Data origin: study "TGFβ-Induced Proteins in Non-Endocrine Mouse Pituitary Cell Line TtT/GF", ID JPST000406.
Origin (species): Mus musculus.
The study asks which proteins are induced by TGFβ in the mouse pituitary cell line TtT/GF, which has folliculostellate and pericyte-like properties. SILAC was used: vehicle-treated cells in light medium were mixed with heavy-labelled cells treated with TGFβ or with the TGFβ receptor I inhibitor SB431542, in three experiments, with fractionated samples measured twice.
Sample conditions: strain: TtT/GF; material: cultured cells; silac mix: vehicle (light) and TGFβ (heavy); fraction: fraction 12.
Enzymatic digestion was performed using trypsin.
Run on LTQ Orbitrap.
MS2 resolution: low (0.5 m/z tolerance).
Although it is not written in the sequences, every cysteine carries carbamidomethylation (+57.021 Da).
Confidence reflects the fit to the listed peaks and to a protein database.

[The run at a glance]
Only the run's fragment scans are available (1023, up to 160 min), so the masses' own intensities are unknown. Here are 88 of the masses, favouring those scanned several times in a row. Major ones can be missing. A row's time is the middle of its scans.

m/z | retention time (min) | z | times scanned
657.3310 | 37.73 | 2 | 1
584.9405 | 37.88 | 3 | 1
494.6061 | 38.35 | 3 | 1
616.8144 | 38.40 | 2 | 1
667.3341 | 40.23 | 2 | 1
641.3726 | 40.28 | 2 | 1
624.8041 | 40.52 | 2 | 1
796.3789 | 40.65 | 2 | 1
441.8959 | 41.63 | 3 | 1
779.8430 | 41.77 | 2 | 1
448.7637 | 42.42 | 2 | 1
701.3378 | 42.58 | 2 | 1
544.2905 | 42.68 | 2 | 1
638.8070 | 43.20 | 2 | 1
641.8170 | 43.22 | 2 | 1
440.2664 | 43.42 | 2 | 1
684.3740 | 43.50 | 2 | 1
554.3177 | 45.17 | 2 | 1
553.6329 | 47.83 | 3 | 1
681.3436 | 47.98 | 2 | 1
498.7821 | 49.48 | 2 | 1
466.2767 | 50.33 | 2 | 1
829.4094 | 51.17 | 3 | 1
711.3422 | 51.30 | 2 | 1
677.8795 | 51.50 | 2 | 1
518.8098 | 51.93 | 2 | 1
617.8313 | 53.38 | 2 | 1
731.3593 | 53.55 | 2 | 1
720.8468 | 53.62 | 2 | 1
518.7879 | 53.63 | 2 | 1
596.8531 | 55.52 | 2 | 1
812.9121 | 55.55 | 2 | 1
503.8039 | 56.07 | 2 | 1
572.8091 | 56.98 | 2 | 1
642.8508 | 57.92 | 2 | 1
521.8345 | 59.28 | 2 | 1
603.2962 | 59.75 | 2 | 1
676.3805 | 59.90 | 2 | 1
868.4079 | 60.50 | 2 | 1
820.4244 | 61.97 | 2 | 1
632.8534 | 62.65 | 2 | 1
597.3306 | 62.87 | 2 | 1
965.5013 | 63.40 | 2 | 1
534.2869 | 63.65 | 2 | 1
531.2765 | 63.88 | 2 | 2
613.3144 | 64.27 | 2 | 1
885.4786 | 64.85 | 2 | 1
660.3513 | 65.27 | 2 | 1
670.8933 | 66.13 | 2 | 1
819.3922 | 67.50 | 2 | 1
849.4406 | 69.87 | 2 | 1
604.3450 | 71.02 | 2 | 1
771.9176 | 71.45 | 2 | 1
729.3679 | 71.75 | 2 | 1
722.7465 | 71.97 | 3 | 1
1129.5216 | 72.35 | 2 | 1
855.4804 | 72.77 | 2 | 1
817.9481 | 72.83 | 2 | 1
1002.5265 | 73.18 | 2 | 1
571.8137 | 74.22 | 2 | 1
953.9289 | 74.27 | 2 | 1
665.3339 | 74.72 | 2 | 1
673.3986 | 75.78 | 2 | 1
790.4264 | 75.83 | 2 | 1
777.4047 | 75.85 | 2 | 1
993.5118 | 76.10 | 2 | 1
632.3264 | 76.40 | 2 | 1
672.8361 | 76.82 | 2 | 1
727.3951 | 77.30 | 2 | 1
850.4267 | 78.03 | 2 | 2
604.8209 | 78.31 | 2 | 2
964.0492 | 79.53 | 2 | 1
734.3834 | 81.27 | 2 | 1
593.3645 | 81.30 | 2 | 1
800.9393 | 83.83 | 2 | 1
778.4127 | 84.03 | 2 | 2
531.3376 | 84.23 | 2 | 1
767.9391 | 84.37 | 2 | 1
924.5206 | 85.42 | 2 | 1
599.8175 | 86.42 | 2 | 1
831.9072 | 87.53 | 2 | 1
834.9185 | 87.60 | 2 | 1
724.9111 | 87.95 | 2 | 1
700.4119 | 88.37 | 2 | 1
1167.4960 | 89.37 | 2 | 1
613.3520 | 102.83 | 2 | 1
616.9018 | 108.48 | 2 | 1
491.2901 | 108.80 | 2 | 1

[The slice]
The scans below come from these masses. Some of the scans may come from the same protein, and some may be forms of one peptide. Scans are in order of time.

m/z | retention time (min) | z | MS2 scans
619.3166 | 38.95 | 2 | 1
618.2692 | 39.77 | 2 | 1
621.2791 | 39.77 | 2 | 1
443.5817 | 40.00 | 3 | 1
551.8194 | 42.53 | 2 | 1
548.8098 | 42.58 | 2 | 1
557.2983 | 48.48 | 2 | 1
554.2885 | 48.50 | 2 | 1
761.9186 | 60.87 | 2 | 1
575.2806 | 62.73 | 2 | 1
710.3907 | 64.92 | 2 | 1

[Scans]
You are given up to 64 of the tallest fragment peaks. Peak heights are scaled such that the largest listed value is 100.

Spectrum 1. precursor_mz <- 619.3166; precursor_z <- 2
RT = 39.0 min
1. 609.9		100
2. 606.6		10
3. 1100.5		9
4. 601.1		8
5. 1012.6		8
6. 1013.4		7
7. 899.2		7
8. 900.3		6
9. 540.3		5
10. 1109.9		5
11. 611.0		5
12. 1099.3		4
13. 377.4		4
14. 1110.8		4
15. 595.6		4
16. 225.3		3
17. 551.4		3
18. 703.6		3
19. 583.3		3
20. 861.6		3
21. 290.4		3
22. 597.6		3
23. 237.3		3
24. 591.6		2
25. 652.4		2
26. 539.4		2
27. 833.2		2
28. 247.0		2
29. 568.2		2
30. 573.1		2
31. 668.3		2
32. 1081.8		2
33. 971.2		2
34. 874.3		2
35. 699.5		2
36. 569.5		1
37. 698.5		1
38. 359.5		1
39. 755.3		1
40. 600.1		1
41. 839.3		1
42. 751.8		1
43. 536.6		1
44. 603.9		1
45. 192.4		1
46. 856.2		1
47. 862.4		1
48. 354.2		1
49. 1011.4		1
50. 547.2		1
Annotated peaks:
377.4: y(3)
540.3: y(4)
1100.5: y(10)
225.3: b(2)
861.6: b(8)
652.4: y(5)-NH3
609.9: precursor-H2O^2
Proposed peptides: {"HSLGSSEYPVR[+6.0201]": "firm"}
From: Galactokinase (Galk1, Q9R0N0)

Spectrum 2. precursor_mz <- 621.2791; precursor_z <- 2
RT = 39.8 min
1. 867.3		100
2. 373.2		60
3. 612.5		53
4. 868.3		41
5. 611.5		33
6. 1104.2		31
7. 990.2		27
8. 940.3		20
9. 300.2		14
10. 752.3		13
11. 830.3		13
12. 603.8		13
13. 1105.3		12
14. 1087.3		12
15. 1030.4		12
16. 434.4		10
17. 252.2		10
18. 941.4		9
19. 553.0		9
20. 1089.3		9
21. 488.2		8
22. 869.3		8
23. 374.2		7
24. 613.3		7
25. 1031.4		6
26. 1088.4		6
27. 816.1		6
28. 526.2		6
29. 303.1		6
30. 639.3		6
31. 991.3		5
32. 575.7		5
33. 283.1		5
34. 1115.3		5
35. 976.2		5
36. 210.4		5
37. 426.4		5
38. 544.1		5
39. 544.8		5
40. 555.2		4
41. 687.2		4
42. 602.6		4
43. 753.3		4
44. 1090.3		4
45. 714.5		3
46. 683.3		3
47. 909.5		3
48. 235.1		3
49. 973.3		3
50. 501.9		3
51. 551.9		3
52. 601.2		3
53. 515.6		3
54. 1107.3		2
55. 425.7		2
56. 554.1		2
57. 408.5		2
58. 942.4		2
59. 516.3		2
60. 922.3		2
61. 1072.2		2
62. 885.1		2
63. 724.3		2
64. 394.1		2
Annotated peaks:
555.2: y(4)
683.3: y(5)
830.3: y(6)
990.2: y(7)
1104.2: y(8)
553.0: y(8)^2
252.2: b(2)
687.2: b(5)
816.1: b(6)
976.2: b(7)
1089.3: b(8)
973.3: y(7)-NH3
1087.3: y(8)-NH3
235.1: b(2)-NH3
394.1: b(3)-H2O
1072.2: b(8)-NH3
612.5: precursor-H2O^2
991.3: y(7) 13C
1088.4: y(8)-NH3 13C
1090.3: b(8) 13C
1105.3: y(8) 13C
Proposed peptides: {"HNCFQECLK[+6.0201]": "firm"}
From: Isoleucine--tRNA ligase, cytoplasmic (Iars1, Q8BU30)

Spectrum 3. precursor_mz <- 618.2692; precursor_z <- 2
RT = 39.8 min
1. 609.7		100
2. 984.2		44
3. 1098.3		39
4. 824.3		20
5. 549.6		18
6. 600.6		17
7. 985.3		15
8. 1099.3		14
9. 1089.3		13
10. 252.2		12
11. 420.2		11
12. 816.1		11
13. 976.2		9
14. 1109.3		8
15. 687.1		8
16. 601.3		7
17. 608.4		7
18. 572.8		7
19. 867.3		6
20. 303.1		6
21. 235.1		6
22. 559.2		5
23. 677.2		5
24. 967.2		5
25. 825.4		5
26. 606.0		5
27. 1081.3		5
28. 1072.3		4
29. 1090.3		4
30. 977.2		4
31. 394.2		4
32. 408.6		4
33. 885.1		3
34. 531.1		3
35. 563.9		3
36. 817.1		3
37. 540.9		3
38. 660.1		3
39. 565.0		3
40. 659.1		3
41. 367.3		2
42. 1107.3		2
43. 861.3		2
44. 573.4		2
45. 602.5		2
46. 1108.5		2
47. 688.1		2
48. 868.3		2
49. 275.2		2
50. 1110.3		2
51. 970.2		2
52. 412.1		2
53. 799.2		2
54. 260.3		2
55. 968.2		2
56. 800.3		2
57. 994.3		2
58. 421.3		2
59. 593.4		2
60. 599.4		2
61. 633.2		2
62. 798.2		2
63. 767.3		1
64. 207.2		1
Relative to scan 2, the neutral mass is about 6.02 Da lighter. Recurring here: scan 2's b(2), b(5), b(6), b(7) and b(8). Shifted by that mass, divided by the ion's charge: that scan's y(5) to 677.2, y(6) to 824.3, y(7) to 984.2, y(8) to 1098.3, y(8)^2 to 549.6.
Annotated peaks:
420.2: y(3)
275.2: y(4)^2
677.2: y(5)
824.3: y(6)
984.2: y(7)
1098.3: y(8)
549.6: y(8)^2
252.2: b(2)
559.2: b(4)
687.1: b(5)
816.1: b(6)
976.2: b(7)
1089.3: b(8)
660.1: y(5)-NH3
967.2: y(7)-NH3
1081.3: y(8)-NH3
235.1: b(2)-NH3
1072.3: b(8)-NH3
421.3: y(3) 13C
688.1: b(5) 13C
817.1: b(6) 13C
825.4: y(6) 13C
968.2: y(7)-NH3 13C
977.2: b(7) 13C
985.3: y(7) 13C
1090.3: b(8) 13C
1099.3: y(8) 13C
Proposed peptides: {"HNCFQECLK": "firm"}
From: Isoleucine--tRNA ligase, cytoplasmic (Iars1, Q8BU30)

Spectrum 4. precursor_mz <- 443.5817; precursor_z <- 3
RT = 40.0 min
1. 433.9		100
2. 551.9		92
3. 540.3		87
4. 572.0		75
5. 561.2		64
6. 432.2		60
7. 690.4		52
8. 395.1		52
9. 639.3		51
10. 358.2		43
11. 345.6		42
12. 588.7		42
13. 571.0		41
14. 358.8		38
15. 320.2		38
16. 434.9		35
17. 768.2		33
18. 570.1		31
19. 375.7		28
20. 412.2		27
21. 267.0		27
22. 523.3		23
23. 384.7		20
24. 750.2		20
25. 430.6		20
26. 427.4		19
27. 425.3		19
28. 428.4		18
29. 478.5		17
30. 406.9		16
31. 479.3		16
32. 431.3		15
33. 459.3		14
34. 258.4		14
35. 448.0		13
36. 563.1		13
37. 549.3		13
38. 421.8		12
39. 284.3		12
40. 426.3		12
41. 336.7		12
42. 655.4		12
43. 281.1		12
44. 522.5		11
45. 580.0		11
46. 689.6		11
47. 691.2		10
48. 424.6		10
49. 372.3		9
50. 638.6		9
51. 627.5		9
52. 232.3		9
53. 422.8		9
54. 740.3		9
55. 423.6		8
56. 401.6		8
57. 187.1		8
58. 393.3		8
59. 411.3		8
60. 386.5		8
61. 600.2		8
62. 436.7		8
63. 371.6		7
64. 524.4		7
Annotated peaks:
284.3: y(2)
412.2: y(3)
540.3: y(4)
639.3: y(5)
320.2: y(5)^2
384.7: y(6)^2
549.3: y(9)^2
561.2: b(5)
281.1: b(5)^2
690.4: b(6)
345.6: b(6)^2
395.1: b(7)^2
459.3: b(8)^2
588.7: b(10)^2
336.7: b(6)-H2O^2
580.0: b(10)-H2O^2
523.3: b(9)^2 or y(4)-NH3
Proposed peptides: {"K[+6.0201]PDTIEVQQMK[+6.0201]": "firm"}
From: Moesin (Msn, P26041) (or a close relative)

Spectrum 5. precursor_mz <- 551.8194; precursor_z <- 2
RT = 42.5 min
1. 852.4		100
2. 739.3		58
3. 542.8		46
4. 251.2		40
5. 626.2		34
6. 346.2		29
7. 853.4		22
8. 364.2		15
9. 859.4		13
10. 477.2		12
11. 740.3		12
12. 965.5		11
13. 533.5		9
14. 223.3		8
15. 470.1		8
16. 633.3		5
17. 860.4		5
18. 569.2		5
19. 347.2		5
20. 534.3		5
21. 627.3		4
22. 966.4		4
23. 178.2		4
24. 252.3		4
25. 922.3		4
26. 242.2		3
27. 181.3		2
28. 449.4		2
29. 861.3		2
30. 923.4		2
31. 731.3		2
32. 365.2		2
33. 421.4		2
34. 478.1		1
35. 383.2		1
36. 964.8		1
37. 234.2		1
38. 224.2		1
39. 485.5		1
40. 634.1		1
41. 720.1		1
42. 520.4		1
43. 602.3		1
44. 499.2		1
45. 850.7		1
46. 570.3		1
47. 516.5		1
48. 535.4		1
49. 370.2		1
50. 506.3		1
Annotated peaks:
470.1: y(4)
569.2: y(5)
626.2: y(6)
739.3: y(7)
852.4: y(8)
965.5: y(9)
251.2: b(2)
364.2: b(3)
477.2: b(4)
633.3: b(6)
922.3: b(9)
346.2: b(3)-H2O
449.4: a(4)
542.8: precursor-H2O^2
365.2: b(3) 13C
478.1: b(4) 13C
570.3: y(5) 13C
627.3: y(6) 13C
634.1: b(6) 13C
740.3: y(7) 13C
853.4: y(8) 13C
923.4: b(9) 13C
966.4: y(9) 13C
Proposed peptides: {"HLIIGVSSDR[+6.0201]": "firm"}
From: ATP synthase F(1) complex subunit gamma, mitochondrial (Atp5f1c, Q91VR2)

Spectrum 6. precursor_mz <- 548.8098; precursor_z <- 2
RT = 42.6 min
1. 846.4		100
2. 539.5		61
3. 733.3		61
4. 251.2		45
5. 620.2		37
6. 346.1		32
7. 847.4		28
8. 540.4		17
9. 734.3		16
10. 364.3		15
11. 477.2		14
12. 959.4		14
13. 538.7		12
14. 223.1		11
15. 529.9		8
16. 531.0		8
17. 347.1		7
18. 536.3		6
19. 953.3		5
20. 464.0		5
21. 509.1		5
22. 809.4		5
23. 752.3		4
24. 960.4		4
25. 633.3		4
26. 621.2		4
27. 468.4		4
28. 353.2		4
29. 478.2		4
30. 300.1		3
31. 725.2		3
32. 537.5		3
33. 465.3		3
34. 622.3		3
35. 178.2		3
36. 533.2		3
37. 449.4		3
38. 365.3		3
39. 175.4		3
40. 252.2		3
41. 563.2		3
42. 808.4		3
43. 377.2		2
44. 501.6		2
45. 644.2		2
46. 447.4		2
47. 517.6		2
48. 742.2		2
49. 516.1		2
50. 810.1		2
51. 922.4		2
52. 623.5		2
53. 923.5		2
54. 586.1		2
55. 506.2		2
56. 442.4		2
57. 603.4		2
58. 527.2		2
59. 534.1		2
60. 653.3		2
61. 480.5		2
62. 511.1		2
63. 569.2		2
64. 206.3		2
Compared with scan 5, the neutral mass is about 6.02 Da lighter. Recurring here: scan 5's b(2), b(3), b(4), b(6) and b(9). Moved by the same mass: that scan's y(4) to 464.0, y(5) to 563.2, y(6) to 620.2, y(7) to 733.3, y(8) to 846.4.
Annotated peaks:
377.2: y(3)
464.0: y(4)
563.2: y(5)
620.2: y(6)
733.3: y(7)
846.4: y(8)
959.4: y(9)
251.2: b(2)
364.3: b(3)
477.2: b(4)
633.3: b(6)
922.4: b(9)
346.1: b(3)-H2O
223.1: a(2)
449.4: a(4)
539.5: precursor-H2O^2
365.3: b(3) 13C
478.2: b(4) 13C
621.2: y(6) 13C
734.3: y(7) 13C
847.4: y(8) 13C
960.4: y(9) 13C
Proposed peptides: {"HLIIGVSSDR": "firm"}
From: ATP synthase F(1) complex subunit gamma, mitochondrial (Atp5f1c, Q91VR2)

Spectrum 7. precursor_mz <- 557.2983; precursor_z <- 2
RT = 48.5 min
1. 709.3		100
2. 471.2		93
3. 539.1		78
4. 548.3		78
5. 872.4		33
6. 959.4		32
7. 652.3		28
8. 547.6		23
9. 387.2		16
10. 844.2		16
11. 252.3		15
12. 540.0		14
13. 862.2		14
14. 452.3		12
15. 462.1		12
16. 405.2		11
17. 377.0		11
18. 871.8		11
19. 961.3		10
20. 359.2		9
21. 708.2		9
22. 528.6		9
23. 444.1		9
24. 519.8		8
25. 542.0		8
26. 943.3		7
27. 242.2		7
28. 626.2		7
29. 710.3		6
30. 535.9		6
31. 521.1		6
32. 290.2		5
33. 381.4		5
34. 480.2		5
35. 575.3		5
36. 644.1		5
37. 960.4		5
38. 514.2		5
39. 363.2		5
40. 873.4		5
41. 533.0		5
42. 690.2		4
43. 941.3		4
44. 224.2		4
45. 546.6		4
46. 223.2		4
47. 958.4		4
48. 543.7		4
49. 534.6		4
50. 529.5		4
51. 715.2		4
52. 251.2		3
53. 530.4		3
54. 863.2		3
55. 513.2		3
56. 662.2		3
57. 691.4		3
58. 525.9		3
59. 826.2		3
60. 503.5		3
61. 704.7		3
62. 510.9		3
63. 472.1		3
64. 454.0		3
Annotated peaks:
452.3: y(4)
539.1: y(5)
652.3: y(6)
709.3: y(7)
872.4: y(8)
959.4: y(9)
480.2: y(9)^2
242.2: b(3)
405.2: b(4)
462.1: b(5)
575.3: b(6)
662.2: b(7)
961.3: b(10)
363.2: y(3)-H2O
471.2: y(9)-H2O^2
519.8: y(10)-H2O^2
387.2: b(4)-H2O
444.1: b(5)-H2O
644.1: b(7)-H2O
715.2: b(8)-H2O
844.2: b(9)-H2O
943.3: b(10)-H2O
548.3: precursor-H2O^2
540.0: y(5) 13C
710.3: y(7) 13C
873.4: y(8) 13C
960.4: y(9) 13C
Proposed peptides: {"GPSYGLSAEVK[+6.0201]": "firm"}
From: Calponin-2 (Cnn2, Q08093) (or a close relative)

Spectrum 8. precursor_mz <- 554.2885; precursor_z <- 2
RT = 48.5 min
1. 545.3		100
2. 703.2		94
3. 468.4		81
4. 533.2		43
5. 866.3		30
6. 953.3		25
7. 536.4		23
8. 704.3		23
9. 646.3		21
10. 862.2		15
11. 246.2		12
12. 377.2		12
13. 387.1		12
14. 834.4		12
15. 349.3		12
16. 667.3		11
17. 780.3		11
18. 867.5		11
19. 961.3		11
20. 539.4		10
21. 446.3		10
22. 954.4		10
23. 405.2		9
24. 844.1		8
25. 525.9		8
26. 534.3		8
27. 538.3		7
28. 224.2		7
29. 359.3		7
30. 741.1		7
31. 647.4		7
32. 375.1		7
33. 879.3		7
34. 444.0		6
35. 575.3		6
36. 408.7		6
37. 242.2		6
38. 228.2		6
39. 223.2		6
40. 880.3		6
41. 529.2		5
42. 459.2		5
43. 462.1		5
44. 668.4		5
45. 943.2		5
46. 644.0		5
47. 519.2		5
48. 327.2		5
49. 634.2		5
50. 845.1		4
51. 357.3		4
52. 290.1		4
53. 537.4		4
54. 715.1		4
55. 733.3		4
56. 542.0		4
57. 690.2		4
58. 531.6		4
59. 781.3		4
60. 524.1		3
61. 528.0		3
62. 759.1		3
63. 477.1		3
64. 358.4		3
Compared with scan 7, this peptide measures about 6.02 Da lighter. Recurring here: scan 7's b(4), b(5), b(6) and b(10). Moved by the same mass: that scan's y(4) to 446.3, y(5) to 533.2, y(6) to 646.3, y(7) to 703.2, y(8) to 866.3.
Annotated peaks:
246.2: y(2)
375.1: y(3)
446.3: y(4)
533.2: y(5)
646.3: y(6)
703.2: y(7)
866.3: y(8)
953.3: y(9)
405.2: b(4)
462.1: b(5)
575.3: b(6)
733.3: b(8)
862.2: b(9)
961.3: b(10)
468.4: y(9)-H2O^2
387.1: b(4)-H2O
444.0: b(5)-H2O
844.1: b(9)-H2O
943.2: b(10)-H2O
377.2: a(4)
634.2: a(7)
545.3: precursor-H2O^2
534.3: y(5) 13C
647.4: y(6) 13C
704.3: y(7) 13C
845.1: b(9)-H2O 13C
954.4: y(9) 13C
Proposed peptides: {"GPSYGLSAEVK": "firm"}
From: Calponin-2 (Cnn2, Q08093) (or a close relative)

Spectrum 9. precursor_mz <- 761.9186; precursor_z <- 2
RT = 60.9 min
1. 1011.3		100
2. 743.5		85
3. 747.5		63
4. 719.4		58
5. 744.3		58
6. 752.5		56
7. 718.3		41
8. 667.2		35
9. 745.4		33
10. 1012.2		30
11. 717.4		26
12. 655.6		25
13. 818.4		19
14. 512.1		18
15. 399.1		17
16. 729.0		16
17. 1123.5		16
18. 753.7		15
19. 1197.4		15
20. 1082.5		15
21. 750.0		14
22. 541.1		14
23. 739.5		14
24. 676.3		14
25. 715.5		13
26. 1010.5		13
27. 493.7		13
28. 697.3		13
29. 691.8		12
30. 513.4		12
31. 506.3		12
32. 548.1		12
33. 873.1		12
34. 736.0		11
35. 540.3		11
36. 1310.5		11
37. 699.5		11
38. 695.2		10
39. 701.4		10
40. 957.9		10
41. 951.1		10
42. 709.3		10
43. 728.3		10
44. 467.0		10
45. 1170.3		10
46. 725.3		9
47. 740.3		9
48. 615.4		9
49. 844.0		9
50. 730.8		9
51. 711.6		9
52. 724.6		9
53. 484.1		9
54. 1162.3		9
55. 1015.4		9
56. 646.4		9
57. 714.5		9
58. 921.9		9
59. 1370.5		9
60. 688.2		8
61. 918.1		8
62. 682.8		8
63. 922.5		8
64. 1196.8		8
Annotated peaks:
667.2: y(7)
1011.3: y(10)
506.3: y(10)^2
1082.5: y(11)
1197.4: y(12)
1310.5: y(13)
512.1: b(5)
1170.3: b(12)
1370.5: b(14)
484.1: a(5)
752.5: precursor-H2O^2
1012.2: y(10) 13C
Proposed peptides: {"VLLDAPCSGTGVISK[+6.0201]": "firm"}
From: 28S rRNA (cytosine-C(5))-methyltransferase (Nop2, Q922K7)

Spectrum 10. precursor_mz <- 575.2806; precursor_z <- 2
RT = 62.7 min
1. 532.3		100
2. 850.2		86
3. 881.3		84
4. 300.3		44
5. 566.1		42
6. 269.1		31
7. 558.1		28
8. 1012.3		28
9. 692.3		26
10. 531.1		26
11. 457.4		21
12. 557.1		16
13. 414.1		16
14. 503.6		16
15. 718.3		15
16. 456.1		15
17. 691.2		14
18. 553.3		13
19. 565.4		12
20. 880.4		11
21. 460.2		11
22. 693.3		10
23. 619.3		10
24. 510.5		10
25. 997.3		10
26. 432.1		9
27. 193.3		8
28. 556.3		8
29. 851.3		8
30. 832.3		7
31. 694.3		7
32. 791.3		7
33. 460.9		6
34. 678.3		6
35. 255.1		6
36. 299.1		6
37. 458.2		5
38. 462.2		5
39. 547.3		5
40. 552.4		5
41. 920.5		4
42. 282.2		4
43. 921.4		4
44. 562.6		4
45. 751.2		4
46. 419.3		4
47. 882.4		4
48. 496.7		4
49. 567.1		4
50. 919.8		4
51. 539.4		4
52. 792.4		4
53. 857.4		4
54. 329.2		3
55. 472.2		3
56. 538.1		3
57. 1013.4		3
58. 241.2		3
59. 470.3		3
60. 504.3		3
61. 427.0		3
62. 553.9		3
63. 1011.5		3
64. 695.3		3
Annotated peaks:
532.3: y(5)
619.3: y(6)
718.3: y(7)
881.3: y(8)
269.1: b(3)
432.1: b(4)
531.1: b(5)
329.2: y(3)-NH3
414.1: b(4)-H2O
857.4: b(9)-H2O
241.2: a(3)
566.1: precursor-H2O^2
882.4: y(8) 13C
Proposed peptides: {"GNPYVSADAQK": "good"}
From: Discoidin, CUB and LCCL domain-containing protein 1 (Dcbld1, Q9D4J3)

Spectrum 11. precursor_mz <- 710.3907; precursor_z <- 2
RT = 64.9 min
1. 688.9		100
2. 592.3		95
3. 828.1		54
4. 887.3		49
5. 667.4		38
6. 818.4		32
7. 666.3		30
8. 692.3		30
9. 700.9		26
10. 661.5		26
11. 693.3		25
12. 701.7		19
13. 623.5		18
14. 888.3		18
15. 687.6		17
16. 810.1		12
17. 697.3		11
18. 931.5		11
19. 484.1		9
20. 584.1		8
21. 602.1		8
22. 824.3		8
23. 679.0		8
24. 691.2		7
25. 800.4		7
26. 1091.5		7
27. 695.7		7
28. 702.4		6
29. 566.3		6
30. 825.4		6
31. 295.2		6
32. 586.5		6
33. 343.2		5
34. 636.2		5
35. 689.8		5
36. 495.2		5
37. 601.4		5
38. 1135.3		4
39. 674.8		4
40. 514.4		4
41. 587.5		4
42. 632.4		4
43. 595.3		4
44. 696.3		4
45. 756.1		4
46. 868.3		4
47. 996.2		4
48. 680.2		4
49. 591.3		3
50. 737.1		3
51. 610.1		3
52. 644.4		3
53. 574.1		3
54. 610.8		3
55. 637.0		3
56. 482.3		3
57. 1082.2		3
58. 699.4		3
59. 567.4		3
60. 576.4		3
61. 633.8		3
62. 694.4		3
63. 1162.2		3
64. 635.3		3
Annotated peaks:
295.2: y(2)
495.2: y(4)
592.3: y(5)
818.4: y(7)
931.5: y(8)
1091.5: y(9)
602.1: b(6)
828.1: b(8)
584.1: b(6)-H2O
697.3: b(7)-H2O
Proposed peptides: {"AGVTCIILPAENR[+6.0201]": "firm"}
From: Lon protease homolog, mitochondrial (Lonp1, Q8CGK3)

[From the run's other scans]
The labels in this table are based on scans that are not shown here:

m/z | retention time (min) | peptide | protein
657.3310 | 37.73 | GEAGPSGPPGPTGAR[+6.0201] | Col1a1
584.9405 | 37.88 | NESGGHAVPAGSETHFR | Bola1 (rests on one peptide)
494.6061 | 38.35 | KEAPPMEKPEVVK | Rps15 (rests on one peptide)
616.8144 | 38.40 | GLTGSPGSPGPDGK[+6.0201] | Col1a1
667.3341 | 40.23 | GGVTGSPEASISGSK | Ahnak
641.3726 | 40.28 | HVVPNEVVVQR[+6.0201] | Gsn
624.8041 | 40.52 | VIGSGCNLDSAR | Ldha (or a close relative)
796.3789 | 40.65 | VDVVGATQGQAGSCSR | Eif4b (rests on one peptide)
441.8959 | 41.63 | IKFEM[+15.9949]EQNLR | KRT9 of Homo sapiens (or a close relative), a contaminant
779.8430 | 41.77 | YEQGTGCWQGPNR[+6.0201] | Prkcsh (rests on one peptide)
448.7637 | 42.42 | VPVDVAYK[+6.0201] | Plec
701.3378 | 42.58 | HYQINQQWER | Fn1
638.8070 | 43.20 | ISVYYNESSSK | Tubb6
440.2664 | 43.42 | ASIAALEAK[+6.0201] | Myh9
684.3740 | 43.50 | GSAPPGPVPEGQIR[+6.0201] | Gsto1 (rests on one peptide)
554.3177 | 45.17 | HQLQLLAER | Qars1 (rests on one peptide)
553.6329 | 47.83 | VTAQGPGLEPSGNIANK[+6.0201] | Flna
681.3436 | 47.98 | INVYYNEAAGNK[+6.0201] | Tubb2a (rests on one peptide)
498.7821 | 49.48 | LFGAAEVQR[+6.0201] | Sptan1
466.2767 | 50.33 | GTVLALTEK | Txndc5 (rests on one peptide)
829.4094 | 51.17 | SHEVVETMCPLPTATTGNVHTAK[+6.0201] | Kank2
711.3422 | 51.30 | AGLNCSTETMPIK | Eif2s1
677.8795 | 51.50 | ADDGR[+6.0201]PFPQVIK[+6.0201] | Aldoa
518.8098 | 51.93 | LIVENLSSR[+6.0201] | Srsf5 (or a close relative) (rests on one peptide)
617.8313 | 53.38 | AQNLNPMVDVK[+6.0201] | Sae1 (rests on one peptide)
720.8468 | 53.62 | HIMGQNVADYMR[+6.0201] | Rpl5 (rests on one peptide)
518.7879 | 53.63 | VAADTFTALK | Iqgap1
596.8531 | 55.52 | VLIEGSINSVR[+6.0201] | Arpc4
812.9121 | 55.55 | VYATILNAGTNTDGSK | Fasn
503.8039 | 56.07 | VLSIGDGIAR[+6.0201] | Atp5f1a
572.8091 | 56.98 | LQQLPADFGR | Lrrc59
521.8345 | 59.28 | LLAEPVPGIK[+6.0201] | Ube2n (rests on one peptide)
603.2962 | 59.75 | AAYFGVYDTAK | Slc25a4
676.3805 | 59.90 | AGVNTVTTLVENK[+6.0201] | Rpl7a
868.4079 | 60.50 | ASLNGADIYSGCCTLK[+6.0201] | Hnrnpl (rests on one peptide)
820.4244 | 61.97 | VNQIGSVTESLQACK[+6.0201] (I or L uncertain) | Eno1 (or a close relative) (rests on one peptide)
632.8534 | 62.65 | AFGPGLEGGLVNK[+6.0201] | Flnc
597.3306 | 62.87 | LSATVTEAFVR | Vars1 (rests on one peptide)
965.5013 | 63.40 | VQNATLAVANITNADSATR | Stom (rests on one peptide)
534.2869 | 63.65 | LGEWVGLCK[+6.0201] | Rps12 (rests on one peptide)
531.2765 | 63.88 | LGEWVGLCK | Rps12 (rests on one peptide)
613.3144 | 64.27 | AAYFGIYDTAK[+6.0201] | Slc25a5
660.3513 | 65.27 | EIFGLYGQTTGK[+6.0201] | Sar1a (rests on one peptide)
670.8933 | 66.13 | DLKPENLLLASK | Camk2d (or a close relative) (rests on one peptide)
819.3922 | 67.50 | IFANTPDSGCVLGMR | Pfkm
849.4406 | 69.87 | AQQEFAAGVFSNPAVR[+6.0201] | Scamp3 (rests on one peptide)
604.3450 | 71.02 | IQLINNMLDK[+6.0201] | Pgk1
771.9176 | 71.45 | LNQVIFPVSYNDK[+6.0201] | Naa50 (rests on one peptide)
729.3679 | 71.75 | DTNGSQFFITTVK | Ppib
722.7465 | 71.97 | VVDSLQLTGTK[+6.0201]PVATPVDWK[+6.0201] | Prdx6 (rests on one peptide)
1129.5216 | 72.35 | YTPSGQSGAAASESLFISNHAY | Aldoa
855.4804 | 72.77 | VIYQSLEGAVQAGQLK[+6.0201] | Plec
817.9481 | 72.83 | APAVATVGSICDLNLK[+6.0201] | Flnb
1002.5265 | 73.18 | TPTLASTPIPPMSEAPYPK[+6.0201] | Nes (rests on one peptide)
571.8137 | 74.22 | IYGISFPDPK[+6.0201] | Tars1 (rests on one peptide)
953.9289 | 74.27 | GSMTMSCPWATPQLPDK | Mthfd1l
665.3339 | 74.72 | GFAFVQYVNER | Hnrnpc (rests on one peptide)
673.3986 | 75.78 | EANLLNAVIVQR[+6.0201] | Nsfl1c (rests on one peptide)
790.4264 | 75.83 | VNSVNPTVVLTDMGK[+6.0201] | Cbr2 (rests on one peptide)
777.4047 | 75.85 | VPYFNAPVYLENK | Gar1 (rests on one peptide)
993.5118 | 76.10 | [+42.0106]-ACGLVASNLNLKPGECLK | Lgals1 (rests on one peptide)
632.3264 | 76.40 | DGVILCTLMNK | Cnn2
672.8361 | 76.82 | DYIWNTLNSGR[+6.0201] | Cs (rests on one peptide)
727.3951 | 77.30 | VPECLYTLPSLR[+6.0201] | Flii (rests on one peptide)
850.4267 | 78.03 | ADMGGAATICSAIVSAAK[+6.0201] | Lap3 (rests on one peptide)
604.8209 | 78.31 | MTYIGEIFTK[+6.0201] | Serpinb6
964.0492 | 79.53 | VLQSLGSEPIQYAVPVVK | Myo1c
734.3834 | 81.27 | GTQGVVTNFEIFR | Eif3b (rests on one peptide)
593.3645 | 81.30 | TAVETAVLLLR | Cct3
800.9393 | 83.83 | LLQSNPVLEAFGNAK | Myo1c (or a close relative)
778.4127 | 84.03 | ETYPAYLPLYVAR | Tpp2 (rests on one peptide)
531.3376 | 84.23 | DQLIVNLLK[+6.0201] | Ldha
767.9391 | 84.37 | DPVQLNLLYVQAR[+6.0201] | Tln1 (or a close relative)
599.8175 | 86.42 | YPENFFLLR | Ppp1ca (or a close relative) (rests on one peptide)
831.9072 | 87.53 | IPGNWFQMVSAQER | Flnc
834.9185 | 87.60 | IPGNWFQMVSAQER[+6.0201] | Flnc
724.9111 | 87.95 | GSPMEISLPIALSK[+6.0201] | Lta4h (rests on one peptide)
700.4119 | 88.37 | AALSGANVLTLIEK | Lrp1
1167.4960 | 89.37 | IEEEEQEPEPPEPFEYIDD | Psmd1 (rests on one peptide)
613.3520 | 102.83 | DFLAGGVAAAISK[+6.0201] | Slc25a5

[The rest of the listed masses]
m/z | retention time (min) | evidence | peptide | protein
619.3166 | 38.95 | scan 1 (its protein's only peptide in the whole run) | HSLGSSEYPVR[+6.0201] | Galk1 (rests on one peptide)
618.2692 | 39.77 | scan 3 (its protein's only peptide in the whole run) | HNCFQECLK | Iars1 (rests on one peptide)
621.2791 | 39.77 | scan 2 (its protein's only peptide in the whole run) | HNCFQECLK[+6.0201] | Iars1 (rests on one peptide)
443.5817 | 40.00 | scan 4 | K[+6.0201]PDTIEVQQMK[+6.0201] | Msn (or a close relative)
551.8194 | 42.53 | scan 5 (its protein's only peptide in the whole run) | HLIIGVSSDR[+6.0201] | Atp5f1c (rests on one peptide)
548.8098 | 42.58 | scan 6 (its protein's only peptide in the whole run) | HLIIGVSSDR | Atp5f1c (rests on one peptide)
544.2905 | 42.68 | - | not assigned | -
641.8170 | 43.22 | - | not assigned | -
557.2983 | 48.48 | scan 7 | GPSYGLSAEVK[+6.0201] | Cnn2 (or a close relative)
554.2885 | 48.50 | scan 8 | GPSYGLSAEVK | Cnn2 (or a close relative)
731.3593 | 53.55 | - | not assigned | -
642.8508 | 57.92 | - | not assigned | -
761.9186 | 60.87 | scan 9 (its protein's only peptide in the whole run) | VLLDAPCSGTGVISK[+6.0201] | Nop2 (rests on one peptide)
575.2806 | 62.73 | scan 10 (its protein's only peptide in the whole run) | GNPYVSADAQK | Dcbld1 (rests on one peptide)
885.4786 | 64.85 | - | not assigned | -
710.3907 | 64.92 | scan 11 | AGVTCIILPAENR[+6.0201] | Lonp1
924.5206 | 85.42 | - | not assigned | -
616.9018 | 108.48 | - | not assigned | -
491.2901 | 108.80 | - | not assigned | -